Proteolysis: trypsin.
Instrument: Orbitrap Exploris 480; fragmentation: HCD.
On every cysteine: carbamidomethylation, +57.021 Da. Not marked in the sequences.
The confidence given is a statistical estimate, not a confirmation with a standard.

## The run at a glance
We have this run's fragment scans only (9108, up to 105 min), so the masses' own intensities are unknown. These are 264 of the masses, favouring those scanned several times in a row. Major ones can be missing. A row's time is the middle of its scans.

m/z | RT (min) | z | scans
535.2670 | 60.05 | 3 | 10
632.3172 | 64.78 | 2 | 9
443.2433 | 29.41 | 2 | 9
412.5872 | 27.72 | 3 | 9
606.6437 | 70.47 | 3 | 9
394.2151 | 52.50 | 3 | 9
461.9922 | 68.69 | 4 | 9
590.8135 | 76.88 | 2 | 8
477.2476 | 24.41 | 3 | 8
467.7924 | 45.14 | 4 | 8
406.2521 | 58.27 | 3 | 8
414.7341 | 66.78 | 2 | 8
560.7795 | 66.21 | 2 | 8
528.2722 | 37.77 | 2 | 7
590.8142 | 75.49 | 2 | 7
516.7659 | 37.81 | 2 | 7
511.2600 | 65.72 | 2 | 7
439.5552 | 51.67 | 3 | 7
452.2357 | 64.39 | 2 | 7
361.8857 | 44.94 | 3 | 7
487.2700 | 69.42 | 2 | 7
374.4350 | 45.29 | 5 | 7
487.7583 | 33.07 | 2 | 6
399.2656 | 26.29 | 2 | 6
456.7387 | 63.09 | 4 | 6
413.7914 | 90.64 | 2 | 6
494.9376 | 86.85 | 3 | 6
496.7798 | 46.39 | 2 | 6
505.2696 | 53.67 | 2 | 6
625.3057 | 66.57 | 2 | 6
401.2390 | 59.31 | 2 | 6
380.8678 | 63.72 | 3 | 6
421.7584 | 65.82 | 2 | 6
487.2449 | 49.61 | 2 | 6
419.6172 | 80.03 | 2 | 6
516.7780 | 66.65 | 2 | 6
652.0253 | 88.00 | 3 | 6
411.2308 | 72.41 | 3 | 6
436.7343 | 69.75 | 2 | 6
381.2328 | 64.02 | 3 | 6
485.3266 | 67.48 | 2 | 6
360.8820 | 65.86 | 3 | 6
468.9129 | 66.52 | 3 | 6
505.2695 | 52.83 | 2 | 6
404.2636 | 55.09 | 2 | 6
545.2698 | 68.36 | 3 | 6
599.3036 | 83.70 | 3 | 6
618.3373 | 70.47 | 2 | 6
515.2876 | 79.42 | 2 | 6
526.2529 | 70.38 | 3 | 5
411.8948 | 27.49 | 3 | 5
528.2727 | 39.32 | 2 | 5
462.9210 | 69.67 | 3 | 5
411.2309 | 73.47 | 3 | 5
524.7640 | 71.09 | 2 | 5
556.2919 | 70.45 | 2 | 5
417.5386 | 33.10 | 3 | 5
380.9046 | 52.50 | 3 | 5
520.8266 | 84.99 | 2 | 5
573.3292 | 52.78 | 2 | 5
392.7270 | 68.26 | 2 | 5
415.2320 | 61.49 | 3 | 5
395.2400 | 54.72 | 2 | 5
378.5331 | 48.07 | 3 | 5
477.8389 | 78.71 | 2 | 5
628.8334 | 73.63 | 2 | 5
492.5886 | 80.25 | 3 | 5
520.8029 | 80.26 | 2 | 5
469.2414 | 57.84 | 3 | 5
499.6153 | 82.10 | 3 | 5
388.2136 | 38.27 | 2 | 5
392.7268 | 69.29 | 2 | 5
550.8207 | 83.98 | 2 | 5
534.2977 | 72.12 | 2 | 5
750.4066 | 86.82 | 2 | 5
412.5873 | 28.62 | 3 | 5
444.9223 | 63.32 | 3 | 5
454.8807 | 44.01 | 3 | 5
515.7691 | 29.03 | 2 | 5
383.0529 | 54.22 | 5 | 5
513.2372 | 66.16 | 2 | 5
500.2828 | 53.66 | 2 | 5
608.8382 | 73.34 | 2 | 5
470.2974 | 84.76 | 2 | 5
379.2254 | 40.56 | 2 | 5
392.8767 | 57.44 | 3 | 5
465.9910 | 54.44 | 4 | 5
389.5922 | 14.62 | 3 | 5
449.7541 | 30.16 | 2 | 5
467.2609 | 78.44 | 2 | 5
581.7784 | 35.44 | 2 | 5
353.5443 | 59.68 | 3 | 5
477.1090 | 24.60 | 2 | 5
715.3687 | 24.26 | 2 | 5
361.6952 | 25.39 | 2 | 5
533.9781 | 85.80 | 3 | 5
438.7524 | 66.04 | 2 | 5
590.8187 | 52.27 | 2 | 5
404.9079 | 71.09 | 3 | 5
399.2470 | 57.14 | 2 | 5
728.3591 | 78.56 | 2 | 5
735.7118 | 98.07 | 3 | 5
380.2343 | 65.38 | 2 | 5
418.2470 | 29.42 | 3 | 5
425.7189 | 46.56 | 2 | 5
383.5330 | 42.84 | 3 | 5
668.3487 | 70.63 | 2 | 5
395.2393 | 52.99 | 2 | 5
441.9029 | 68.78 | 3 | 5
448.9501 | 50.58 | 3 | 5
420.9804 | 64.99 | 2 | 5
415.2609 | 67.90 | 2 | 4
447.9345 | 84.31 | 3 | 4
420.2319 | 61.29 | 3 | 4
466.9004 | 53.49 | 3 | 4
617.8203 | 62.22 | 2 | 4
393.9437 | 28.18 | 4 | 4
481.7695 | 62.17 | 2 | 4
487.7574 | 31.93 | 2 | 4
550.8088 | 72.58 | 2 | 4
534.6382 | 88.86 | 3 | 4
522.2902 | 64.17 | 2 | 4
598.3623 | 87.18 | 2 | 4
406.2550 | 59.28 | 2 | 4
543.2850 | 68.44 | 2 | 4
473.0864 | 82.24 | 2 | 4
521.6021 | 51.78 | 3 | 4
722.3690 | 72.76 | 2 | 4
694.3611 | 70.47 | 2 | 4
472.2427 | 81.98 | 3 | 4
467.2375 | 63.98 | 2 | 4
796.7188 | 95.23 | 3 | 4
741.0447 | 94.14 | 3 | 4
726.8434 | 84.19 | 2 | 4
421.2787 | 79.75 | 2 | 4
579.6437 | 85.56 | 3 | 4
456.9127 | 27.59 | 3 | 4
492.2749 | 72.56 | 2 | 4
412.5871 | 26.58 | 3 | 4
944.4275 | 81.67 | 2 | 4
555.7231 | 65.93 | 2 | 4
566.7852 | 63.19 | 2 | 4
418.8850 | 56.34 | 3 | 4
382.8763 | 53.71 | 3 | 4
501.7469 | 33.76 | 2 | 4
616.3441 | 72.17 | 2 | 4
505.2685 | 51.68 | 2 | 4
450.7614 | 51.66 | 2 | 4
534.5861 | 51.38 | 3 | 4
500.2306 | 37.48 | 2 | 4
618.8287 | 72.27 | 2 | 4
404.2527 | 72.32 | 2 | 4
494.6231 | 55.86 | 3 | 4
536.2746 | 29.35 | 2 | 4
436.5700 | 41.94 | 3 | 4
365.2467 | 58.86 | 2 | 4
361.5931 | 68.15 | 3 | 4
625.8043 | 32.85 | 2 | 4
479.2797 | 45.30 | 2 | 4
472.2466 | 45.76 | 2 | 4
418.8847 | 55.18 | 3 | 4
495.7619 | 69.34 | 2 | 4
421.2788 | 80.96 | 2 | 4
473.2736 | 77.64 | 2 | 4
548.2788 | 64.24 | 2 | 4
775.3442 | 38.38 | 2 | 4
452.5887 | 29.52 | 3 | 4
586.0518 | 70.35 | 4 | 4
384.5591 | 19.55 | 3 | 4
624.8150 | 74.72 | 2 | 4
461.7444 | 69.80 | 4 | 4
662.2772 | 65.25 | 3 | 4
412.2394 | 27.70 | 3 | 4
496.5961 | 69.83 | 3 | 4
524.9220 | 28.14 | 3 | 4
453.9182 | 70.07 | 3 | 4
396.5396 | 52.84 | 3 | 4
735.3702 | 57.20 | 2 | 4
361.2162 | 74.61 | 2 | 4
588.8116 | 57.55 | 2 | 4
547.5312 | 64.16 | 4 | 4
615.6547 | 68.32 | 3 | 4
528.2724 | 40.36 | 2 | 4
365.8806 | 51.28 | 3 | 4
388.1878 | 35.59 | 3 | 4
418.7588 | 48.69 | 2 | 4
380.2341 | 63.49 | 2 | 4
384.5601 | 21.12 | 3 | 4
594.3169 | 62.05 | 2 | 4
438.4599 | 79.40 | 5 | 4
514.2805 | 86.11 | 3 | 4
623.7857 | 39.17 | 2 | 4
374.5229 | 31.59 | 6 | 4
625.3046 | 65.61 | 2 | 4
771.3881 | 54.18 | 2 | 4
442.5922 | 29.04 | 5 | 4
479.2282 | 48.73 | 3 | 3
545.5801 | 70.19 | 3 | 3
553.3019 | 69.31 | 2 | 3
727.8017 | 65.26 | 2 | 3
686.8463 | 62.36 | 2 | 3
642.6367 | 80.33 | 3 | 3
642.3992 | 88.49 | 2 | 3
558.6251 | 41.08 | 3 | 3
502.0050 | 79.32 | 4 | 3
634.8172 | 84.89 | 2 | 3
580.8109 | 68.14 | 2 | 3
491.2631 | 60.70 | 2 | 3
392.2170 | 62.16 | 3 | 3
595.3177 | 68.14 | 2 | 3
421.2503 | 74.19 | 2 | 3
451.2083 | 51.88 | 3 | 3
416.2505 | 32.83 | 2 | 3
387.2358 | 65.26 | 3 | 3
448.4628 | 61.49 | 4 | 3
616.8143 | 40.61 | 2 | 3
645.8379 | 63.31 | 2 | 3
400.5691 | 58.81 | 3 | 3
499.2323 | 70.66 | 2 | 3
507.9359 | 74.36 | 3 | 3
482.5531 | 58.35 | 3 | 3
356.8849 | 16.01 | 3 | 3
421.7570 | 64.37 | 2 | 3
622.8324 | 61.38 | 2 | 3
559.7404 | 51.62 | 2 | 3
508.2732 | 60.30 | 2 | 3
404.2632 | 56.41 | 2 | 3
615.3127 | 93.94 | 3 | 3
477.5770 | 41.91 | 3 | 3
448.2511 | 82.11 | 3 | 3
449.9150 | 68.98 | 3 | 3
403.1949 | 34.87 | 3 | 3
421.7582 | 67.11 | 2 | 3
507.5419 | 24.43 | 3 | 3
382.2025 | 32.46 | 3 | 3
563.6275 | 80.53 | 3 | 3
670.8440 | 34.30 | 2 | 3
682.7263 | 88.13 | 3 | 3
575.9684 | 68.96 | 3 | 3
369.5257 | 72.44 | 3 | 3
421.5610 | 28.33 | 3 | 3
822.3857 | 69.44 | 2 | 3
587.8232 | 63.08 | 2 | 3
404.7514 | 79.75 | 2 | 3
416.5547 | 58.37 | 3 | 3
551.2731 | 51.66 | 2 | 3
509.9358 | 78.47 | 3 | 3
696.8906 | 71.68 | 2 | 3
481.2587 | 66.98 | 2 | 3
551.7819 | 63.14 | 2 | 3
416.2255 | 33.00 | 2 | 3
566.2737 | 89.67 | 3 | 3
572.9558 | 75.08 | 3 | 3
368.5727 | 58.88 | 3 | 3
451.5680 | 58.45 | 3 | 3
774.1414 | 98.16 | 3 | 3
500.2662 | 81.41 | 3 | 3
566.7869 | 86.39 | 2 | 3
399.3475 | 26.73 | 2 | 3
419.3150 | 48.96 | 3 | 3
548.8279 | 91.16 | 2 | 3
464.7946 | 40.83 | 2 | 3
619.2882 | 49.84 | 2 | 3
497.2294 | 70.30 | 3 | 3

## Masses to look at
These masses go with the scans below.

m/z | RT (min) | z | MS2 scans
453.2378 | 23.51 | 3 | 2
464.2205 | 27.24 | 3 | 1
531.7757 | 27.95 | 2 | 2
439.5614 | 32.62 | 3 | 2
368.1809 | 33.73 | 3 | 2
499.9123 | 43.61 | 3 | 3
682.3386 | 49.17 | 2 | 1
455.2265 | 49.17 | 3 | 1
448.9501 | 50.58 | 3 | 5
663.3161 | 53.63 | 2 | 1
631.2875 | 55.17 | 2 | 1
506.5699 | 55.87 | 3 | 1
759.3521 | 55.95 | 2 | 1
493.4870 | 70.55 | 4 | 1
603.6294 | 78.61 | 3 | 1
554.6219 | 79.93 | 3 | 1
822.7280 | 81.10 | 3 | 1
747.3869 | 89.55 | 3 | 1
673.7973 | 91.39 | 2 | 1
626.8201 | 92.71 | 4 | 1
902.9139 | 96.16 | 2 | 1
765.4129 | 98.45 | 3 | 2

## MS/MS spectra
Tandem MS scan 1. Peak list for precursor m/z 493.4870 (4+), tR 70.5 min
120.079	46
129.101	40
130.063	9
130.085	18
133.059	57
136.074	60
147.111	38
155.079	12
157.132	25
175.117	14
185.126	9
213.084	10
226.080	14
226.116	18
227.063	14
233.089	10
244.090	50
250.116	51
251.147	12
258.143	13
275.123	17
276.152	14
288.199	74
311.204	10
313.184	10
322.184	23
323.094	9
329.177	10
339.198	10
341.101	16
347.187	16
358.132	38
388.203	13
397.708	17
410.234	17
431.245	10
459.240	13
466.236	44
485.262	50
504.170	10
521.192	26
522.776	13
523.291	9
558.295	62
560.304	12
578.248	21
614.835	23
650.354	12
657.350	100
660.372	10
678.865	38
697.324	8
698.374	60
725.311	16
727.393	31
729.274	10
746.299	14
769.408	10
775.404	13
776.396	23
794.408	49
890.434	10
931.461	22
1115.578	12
Sequence: EREYFATSPDYGHLASK (confidence 90%)
Labelled peaks: {"Y immonium": 136.074, "F immonium": 120.079, "y_1-H2O": 129.101, "y_1": 147.111, "b_4": 578.248, "y_1-NH3": 130.085, "b_5": 725.311, "y_7^2+": 388.203, "y_7": 775.404, "y_8": 890.434, "y_13^2+": 697.324}

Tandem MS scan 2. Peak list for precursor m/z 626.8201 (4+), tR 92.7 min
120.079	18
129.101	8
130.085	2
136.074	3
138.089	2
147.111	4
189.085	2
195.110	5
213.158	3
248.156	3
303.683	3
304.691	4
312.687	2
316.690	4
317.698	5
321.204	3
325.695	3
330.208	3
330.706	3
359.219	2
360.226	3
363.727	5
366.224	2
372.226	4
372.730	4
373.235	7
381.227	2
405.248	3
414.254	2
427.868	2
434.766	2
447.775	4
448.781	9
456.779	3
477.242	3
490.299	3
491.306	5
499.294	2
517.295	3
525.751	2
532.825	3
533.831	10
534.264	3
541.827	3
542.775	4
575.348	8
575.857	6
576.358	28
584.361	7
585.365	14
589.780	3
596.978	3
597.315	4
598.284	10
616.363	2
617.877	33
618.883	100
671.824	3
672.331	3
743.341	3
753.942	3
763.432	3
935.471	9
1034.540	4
Sequence: KYQAHDPLNQFQVGDFVQLEK (confidence 99%)
Labelled peaks: {"F immonium": 120.079, "b_10^2+": 598.284, "y_8": 935.471, "y_1-H2O": 129.101, "y_9": 1034.540, "y_1": 147.111, "b_9^2+": 534.264, "b_8^2+": 477.242, "b_11^2+ M+1": 672.331, "b_11^2+": 671.824, "b_6": 743.341, "b_10-NH3^2+": 589.780, "y_4": 517.295, "Y immonium": 136.074, "y_6": 763.432, "y_5": 616.363, "y_1-NH3": 130.085, "b_9-NH3^2+": 525.751}

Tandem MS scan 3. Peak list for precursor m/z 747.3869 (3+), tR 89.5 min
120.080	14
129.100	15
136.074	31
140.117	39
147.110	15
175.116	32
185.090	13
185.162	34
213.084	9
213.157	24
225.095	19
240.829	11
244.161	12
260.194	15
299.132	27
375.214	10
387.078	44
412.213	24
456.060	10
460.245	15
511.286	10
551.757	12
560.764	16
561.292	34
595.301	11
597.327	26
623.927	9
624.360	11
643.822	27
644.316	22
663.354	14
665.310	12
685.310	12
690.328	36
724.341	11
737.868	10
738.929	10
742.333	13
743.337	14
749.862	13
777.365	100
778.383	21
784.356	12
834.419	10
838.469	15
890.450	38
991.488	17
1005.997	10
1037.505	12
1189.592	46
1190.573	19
Sequence: VLPSGGISADGPPTTLSETGIDR (confidence 99%)
Labelled peaks: {"y_7": 777.365, "y_11": 1189.592, "y_8": 890.450, "y_6": 690.328, "a_2": 185.162, "y_5": 561.292, "y_1": 175.116, "int(PSGG)": 299.132, "y_12^2+": 643.822, "int(PSGGI)": 412.213, "b_2": 213.157, "y_9": 991.488, "y_4": 460.245, "int(PS)": 185.090, "y_11^2+": 595.301, "b_7": 624.360, "b_6": 511.286}

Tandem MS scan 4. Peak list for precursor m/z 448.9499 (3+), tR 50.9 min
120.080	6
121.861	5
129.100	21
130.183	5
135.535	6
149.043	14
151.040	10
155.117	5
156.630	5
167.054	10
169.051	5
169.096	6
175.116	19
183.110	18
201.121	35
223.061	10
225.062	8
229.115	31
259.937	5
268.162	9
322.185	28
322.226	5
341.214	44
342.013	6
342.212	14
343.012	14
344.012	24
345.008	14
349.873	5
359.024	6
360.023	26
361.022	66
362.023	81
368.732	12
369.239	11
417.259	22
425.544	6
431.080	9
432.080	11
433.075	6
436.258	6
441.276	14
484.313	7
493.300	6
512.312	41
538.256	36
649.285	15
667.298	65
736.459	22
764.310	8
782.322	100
Sequence: KAAAVAPPAVKPPK (confidence 90%)
Labelled peaks: {"y_3": 341.214, "b_6": 512.312, "y_8^2+": 417.259, "y_7": 736.459, "y_1-H2O": 129.100, "b_2-NH3": 183.110, "b_4": 342.212, "b_5": 441.276, "y_7^2+": 368.732, "a_6": 484.313}

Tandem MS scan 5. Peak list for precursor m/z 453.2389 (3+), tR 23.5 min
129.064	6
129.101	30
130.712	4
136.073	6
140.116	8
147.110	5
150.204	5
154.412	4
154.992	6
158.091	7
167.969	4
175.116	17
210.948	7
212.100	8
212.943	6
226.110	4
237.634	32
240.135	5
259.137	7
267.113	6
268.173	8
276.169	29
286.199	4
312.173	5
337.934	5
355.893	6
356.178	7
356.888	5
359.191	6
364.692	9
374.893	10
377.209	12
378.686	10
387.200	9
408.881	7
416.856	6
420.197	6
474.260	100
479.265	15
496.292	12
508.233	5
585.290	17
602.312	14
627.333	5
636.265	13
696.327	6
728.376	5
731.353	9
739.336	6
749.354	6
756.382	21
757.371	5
Sequence: KRPNMEQPTTR (confidence 99%)
Labelled peaks: {"y_4": 474.260, "y_4^2+": 237.634, "y_1": 175.116, "y_5-NH3": 585.290, "b_4-NH3": 479.265, "y_5": 602.312, "b_4": 496.292, "y_3": 377.209, "b_6^2+": 378.686, "y_6": 731.353, "b_2-NH3": 268.173, "int(PN)": 212.100, "y_2-NH3": 259.137, "y_1-NH3": 158.091, "b_5": 627.333, "b_4-NH3^2+": 240.135}

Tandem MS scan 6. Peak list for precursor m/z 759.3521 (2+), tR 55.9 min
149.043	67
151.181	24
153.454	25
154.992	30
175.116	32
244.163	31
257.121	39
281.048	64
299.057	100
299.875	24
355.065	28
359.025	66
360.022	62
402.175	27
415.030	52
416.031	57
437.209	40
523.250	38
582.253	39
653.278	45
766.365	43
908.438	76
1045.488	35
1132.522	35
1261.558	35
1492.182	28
Sequence: AGQESHAAITDFDR (confidence 99%)
Labelled peaks: {"y_8": 908.438, "y_5": 653.278, "y_6": 766.365, "y_3": 437.209, "b_3": 257.121, "y_9^2+": 523.250, "y_9": 1045.488, "y_10": 1132.522, "y_11": 1261.558, "y_1": 175.116}

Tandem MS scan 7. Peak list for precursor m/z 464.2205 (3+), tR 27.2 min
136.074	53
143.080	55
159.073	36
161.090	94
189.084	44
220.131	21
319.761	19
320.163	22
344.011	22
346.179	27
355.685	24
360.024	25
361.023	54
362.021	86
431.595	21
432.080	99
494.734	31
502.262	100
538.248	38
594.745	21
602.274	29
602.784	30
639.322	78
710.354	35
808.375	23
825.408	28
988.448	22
Sequence: STGASYNAHGVNGR (confidence 90%)
Labelled peaks: {"y_5": 502.262, "a_2": 161.090, "y_6": 639.322, "Y immonium": 136.074, "b_2": 189.084, "y_7": 710.354, "y_3": 346.179, "y_7^2+": 355.685, "y_6^2+": 320.163}

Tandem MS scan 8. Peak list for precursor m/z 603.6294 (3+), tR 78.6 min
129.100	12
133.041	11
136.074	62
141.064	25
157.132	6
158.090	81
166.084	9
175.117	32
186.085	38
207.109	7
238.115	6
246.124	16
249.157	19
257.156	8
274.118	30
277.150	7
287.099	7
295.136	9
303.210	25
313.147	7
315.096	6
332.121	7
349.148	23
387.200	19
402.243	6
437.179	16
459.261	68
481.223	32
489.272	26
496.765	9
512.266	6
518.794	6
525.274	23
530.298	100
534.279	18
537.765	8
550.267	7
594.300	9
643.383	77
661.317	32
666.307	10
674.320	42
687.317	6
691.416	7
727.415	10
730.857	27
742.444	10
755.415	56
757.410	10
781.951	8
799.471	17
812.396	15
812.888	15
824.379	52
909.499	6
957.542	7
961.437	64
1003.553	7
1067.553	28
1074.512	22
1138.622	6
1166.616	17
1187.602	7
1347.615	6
Sequence: NAYICLIHYGDGEKR (confidence 99%)
Labelled peaks: {"a_2": 158.090, "y_8": 961.437, "Y immonium": 136.074, "y_7": 824.379, "y_11^2+": 674.320, "b_2": 186.085, "y_8^2+": 481.223, "y_1": 175.117, "y_6": 661.317, "int(IC)": 274.118, "y_12^2+": 730.857, "y_4": 489.272, "y_2": 303.210, "b_3": 349.148, "y_9": 1074.512, "int(ICL)": 387.200, "int(YI-CO)": 249.157, "int(YIC)": 437.179, "int(IC-CO)": 246.124, "y_13^2+": 812.396, "C(cam) immonium": 133.041, "y_10^2+": 594.300, "y_9^2+": 537.765, "y_10": 1187.602, "int(YI)": 277.150, "b_3-NH3": 332.121, "y_11": 1347.615}

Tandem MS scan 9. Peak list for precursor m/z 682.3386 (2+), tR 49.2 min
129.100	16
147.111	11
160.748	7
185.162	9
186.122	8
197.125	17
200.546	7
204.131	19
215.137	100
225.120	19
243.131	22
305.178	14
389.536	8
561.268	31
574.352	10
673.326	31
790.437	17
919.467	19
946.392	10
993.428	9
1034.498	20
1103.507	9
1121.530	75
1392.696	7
Sequence: EISDETDRITGK (confidence 99%)
Labelled peaks: {"a_2": 215.137, "y_10": 1121.530, "y_10^2+": 561.268, "precursor-H2O^2+": 673.326, "b_2": 243.131, "y_9": 1034.498, "y_8": 919.467, "y_2": 204.131, "b_2-H2O": 225.120, "y_7": 790.437, "y_1-H2O": 129.100, "y_3": 305.178, "y_1": 147.111, "b_8": 946.392, "y_2-H2O": 186.122}

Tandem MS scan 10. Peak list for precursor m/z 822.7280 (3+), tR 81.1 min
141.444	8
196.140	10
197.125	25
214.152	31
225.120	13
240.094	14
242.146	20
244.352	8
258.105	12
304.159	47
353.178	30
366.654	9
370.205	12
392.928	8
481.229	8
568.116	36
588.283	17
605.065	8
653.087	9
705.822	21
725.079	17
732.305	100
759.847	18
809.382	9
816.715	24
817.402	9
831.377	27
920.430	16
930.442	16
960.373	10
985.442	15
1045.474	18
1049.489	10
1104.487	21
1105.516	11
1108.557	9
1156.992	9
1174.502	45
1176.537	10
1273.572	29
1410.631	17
Sequence: QLQQETGASIHVEDVVPESDER (confidence 99%)
Labelled peaks: {"y_6": 732.305, "y_2": 304.159, "y_10": 1174.502, "a_2": 214.152, "b_3-NH3": 353.178, "y_11": 1273.572, "y_7": 831.377, "int(VP)": 197.125, "precursor-H2O^3+": 816.715, "y_12^2+": 705.822, "y_20-NH3^2+": 1104.487, "b_2": 242.146, "b_14-H2O^2+": 759.847, "y_9": 1045.474, "y_12": 1410.631, "b_11-H2O^2+": 588.283, "y_8": 930.442, "y_17^2+": 920.430, "int(QE-H2O)": 240.094, "b_2-NH3": 225.120, "b_3": 370.205, "int(QE)": 258.105, "b_11-NH3": 1176.537, "y_6^2+": 366.654, "b_15-H2O^2+": 809.382, "b_4-NH3": 481.229}

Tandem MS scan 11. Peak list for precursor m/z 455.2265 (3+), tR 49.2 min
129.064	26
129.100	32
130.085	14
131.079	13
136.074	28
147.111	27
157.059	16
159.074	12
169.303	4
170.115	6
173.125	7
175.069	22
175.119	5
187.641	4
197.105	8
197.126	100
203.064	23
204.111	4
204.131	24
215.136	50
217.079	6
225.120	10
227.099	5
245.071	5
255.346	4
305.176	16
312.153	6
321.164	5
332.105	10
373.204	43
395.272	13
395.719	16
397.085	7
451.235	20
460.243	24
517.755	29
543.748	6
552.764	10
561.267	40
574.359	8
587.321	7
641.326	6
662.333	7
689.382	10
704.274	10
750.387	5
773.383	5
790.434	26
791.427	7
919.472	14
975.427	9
The same neutral mass as scan 9, at another charge and at about the same time. The peaks in common include that scan's y_1, y_2, y_3, y_7, y_8 and y_10^2+.
Sequence: EISDETDRITGK (confidence 99%)
Labelled peaks: {"a_2": 215.136, "y_10^2+": 561.267, "y_1-H2O": 129.100, "y_9^2+": 517.755, "y_1": 147.111, "y_7": 790.434, "y_8^2+": 460.243, "y_2": 204.131, "int(SD)": 203.064, "int(SD-CO)": 175.069, "y_8-H2O^2+": 451.235, "y_7^2+": 395.719, "y_3": 305.176, "y_1-NH3": 130.085, "y_8": 919.472, "int(TG-CO)": 131.079, "int(TG)": 159.074, "b_2-H2O": 225.120, "y_6": 689.382, "int(SDE)": 332.105, "y_10-NH3^2+": 552.764, "y_5": 574.359, "b_3-H2O": 312.153, "int(TD)": 217.079, "int(DE)": 245.071}

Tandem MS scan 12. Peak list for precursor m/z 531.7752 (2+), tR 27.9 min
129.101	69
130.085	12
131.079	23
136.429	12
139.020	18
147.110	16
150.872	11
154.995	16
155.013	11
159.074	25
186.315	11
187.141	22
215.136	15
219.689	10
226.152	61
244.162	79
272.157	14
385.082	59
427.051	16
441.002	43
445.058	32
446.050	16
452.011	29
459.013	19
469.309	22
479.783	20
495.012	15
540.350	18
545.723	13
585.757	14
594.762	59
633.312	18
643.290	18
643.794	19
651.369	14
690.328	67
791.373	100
Sequence: SAITGGSSSAPK (confidence 95%)
Labelled peaks: {"y_9": 791.373, "y_2": 244.162, "y_1-H2O": 129.101, "y_8": 690.328, "y_2-H2O": 226.152, "b_2": 159.074, "a_2": 131.079, "y_7": 633.312, "b_8-H2O": 643.290, "y_1": 147.110, "b_3": 272.157, "y_1-NH3": 130.085}

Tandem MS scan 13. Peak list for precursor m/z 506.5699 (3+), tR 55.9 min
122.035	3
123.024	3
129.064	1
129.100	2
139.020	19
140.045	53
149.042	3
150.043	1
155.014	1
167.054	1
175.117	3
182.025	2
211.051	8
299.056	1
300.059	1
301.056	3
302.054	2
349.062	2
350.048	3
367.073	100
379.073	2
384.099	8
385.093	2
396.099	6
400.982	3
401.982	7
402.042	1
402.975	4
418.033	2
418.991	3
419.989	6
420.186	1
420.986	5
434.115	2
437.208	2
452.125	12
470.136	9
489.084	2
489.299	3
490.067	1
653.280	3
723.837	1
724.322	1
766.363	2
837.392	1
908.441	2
The same neutral mass as scan 6, in a different charge state and at about the same time. Recurring here: that scan's y_1, y_3, y_5, y_6 and y_8.
Sequence: AGQESHAAITDFDR (confidence 90%)
Labelled peaks: {"y_5": 653.280, "y_1": 175.117, "y_3": 437.208, "y_6": 766.363, "y_8": 908.441, "y_7": 837.392, "b_2": 129.064, "y_3-NH3": 420.186}

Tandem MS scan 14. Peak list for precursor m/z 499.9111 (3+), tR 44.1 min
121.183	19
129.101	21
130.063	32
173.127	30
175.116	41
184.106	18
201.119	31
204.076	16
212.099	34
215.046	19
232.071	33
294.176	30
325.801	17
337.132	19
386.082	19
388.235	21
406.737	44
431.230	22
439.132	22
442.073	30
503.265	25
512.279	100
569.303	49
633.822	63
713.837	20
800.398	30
Sequence: ACENPNPVIDGRR (confidence 99%)
Labelled peaks: {"y_9^2+": 512.279, "y_11^2+": 633.822, "y_10^2+": 569.303, "y_7^2+": 406.737, "y_1": 175.116, "int(NP)": 212.099, "b_2": 232.071, "y_4": 503.265, "y_3": 388.235, "y_12^2+": 713.837, "int(NP-CO)": 184.106, "a_2": 204.076}

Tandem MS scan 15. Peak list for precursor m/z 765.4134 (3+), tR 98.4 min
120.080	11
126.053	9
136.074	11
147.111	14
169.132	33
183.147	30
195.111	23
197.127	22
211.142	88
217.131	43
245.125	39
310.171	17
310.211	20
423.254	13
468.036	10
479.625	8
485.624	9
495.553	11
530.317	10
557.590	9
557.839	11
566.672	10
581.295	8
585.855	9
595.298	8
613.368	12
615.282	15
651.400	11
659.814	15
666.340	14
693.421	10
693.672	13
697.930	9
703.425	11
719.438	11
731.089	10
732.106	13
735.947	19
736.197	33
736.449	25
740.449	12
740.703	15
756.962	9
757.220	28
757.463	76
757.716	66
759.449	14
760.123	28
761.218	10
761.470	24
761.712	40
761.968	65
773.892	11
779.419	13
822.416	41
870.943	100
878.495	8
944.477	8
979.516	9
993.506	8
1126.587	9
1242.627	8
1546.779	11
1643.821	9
Sequence: IPVPFPPPAHDFTVLAGDLYK (confidence 99%)
Labelled peaks: {"y_16^2+": 870.943, "b_2": 211.142, "y_15^2+": 822.416, "a_2": 183.147, "b_3": 310.211, "y_2": 310.171, "int(PPPAHD)": 615.282, "y_6": 666.340, "y_1": 147.111, "y_7": 779.419, "y_3": 423.254, "Y immonium": 136.074, "y_14": 1546.779, "y_14^2+": 773.892, "F immonium": 120.080, "y_15": 1643.821, "y_10": 1126.587, "y_5": 595.298, "y_8": 878.495, "y_17^2+": 944.477}

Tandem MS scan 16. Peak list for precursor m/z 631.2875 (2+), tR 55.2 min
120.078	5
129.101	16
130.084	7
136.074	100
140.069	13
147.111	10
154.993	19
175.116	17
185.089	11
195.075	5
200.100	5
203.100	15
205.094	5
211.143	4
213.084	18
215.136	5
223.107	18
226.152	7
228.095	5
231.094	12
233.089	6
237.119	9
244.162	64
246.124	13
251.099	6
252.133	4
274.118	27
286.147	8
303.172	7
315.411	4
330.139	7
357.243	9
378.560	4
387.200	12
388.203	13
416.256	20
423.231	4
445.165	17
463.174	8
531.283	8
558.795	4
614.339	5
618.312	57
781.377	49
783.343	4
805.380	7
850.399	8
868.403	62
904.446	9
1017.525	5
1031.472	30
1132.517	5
Sequence: ETYSYSDIQR (confidence 99%)
Labelled peaks: {"Y immonium": 136.074, "y_7": 868.403, "y_5": 618.312, "y_6": 781.377, "y_8": 1031.472, "y_3": 416.256, "int(YS-CO)": 223.107, "b_2-H2O": 213.084, "y_1": 175.116, "a_2": 203.100, "b_2": 231.094, "b_4-H2O": 463.174, "y_2-NH3": 286.147, "y_7-H2O": 850.399, "y_4": 531.283, "y_2": 303.172, "int(YS)": 251.099, "int(YS-H2O)": 233.089, "y_9": 1132.517}

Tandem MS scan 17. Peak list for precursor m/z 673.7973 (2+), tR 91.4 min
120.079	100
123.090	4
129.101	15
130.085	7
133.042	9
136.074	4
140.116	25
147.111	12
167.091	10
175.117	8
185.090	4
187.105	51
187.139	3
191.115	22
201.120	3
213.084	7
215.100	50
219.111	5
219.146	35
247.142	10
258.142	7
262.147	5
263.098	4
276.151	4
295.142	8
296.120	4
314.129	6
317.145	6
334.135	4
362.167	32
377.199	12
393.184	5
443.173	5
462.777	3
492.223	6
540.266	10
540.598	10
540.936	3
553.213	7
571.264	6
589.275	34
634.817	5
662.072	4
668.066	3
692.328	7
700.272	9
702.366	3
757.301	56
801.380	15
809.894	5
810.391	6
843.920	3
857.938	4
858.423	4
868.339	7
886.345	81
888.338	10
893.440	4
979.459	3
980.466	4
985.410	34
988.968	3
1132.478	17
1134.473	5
Sequence: DVFVEGFCMSR (confidence 99%)
Labelled peaks: {"F immonium": 120.079, "y_7": 886.345, "y_6": 757.301, "a_2": 187.105, "b_2": 215.100, "int(VF-CO)": 219.146, "y_8": 985.410, "b_3": 362.167, "y_9": 1132.478, "int(VF)": 247.142, "C(cam) immonium": 133.042, "y_1": 175.117, "y_7-H2O": 868.339, "y_4": 553.213, "y_3": 393.184, "y_2": 262.147, "int(EGF)": 334.135}

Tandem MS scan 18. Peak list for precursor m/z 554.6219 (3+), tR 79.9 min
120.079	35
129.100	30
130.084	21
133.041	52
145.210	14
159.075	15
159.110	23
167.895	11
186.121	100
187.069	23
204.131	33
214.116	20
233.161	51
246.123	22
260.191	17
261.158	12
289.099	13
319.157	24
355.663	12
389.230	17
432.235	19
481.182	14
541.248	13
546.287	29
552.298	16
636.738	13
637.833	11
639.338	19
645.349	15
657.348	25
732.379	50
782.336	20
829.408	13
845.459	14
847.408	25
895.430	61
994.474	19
Sequence: DKVQSVCLSVNIDGK (confidence 99%)
Labelled peaks: {"y_2-H2O": 186.121, "C(cam) immonium": 133.041, "y_7": 732.379, "y_2": 204.131, "y_1-H2O": 129.100, "y_5": 546.287, "b_6": 657.348, "y_3": 319.157, "y_1-NH3": 130.084, "b_6-H2O": 639.338, "y_6": 645.349, "y_8": 845.459}

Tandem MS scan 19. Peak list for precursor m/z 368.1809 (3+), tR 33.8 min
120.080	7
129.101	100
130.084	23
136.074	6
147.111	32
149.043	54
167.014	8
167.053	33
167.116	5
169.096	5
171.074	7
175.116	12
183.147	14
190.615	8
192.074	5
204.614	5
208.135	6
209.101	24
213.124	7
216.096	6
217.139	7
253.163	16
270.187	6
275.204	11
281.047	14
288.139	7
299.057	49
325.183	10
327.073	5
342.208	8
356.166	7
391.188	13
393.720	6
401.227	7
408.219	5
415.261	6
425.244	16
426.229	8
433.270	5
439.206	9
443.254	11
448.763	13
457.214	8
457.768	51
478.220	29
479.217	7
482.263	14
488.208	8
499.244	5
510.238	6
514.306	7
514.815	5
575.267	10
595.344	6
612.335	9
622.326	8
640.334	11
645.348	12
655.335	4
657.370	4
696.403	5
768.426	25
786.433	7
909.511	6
Sequence: AHFTAPSSER (confidence 90%)
Labelled peaks: {"y_4": 478.220, "b_2": 209.101, "y_3": 391.188, "y_1": 175.116, "y_5": 575.267, "b_4-H2O": 439.206, "b_4": 457.214, "y_5^2+": 288.139, "F immonium": 120.080, "b_3": 356.166, "b_5-H2O": 510.238}

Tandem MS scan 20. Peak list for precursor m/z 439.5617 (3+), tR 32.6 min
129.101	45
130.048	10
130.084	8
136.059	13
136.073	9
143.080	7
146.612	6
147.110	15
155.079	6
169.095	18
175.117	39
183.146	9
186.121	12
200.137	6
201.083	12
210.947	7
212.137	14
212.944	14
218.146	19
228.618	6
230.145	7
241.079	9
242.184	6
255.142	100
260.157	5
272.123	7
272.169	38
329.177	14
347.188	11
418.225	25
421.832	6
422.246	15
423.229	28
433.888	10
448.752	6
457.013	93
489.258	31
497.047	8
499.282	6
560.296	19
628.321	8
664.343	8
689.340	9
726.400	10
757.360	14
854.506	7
Sequence: KLQEEEAAAEAK (confidence 99%)
Labelled peaks: {"y_1-H2O": 129.101, "y_5": 489.258, "y_4": 418.225, "y_6": 560.296, "y_2": 218.146, "y_1": 147.110, "y_3-H2O": 329.177, "b_6": 757.360, "y_3": 347.188, "y_7": 689.340, "b_5": 628.321, "y_1-NH3": 130.084, "int(EAA)": 272.123, "y_2-H2O": 200.137, "b_2": 242.184, "b_4": 499.282}

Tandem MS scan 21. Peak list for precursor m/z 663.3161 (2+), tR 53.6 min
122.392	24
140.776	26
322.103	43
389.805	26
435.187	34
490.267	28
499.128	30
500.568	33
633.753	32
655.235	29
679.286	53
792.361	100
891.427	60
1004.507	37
Sequence: SSM(ox)LVLDSSNEK (confidence 90%)
Labelled peaks: {"y_7": 792.361, "y_8": 891.427, "y_6": 679.286, "b_3": 322.103, "y_9": 1004.507, "b_4": 435.187}

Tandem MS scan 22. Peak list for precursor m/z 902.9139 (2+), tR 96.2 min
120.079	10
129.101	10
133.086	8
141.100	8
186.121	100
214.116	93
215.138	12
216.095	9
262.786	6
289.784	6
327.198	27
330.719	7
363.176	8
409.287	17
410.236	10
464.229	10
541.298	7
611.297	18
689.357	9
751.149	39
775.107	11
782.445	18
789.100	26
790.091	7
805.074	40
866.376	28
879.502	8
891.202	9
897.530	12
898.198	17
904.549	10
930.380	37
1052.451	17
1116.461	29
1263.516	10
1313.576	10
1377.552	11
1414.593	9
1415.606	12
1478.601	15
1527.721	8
Sequence: NVLTNFWGM(ox)DFTTDK (confidence 99%)
Labelled peaks: {"a_2": 186.121, "b_2": 214.116, "y_8": 930.380, "y_9": 1116.461, "y_8-CH4SO": 866.376, "b_3": 327.198, "y_5": 611.297, "y_9-CH4SO": 1052.451, "y_12": 1478.601, "int(LT)": 215.138, "y_11": 1377.552, "y_10": 1263.516, "y_1-H2O": 129.101, "b_4-H2O": 410.236, "F immonium": 120.079, "y_4": 464.229, "int(TN)": 216.095, "b_6": 689.357, "y_3": 363.176}

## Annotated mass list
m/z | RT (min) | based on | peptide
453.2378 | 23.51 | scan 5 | KRPNMEQPTTR
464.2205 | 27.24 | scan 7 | STGASYNAHGVNGR
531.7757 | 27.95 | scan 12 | SAITGGSSSAPK
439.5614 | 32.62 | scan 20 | KLQEEEAAAEAK
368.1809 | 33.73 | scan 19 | AHFTAPSSER
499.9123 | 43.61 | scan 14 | ACENPNPVIDGRR
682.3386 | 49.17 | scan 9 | EISDETDRITGK
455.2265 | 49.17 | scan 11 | EISDETDRITGK
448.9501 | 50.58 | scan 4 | KAAAVAPPAVKPPK
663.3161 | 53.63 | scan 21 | SSM(ox)LVLDSSNEK
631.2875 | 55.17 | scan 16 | ETYSYSDIQR
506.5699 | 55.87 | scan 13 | AGQESHAAITDFDR
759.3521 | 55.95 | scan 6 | AGQESHAAITDFDR
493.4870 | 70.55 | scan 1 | EREYFATSPDYGHLASK
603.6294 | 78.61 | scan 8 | NAYICLIHYGDGEKR
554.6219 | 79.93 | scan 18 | DKVQSVCLSVNIDGK
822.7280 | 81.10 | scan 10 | QLQQETGASIHVEDVVPESDER
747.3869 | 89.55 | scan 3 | VLPSGGISADGPPTTLSETGIDR
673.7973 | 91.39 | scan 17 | DVFVEGFCMSR
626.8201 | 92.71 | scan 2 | KYQAHDPLNQFQVGDFVQLEK
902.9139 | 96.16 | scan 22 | NVLTNFWGM(ox)DFTTDK
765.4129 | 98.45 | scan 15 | IPVPFPPPAHDFTVLAGDLYK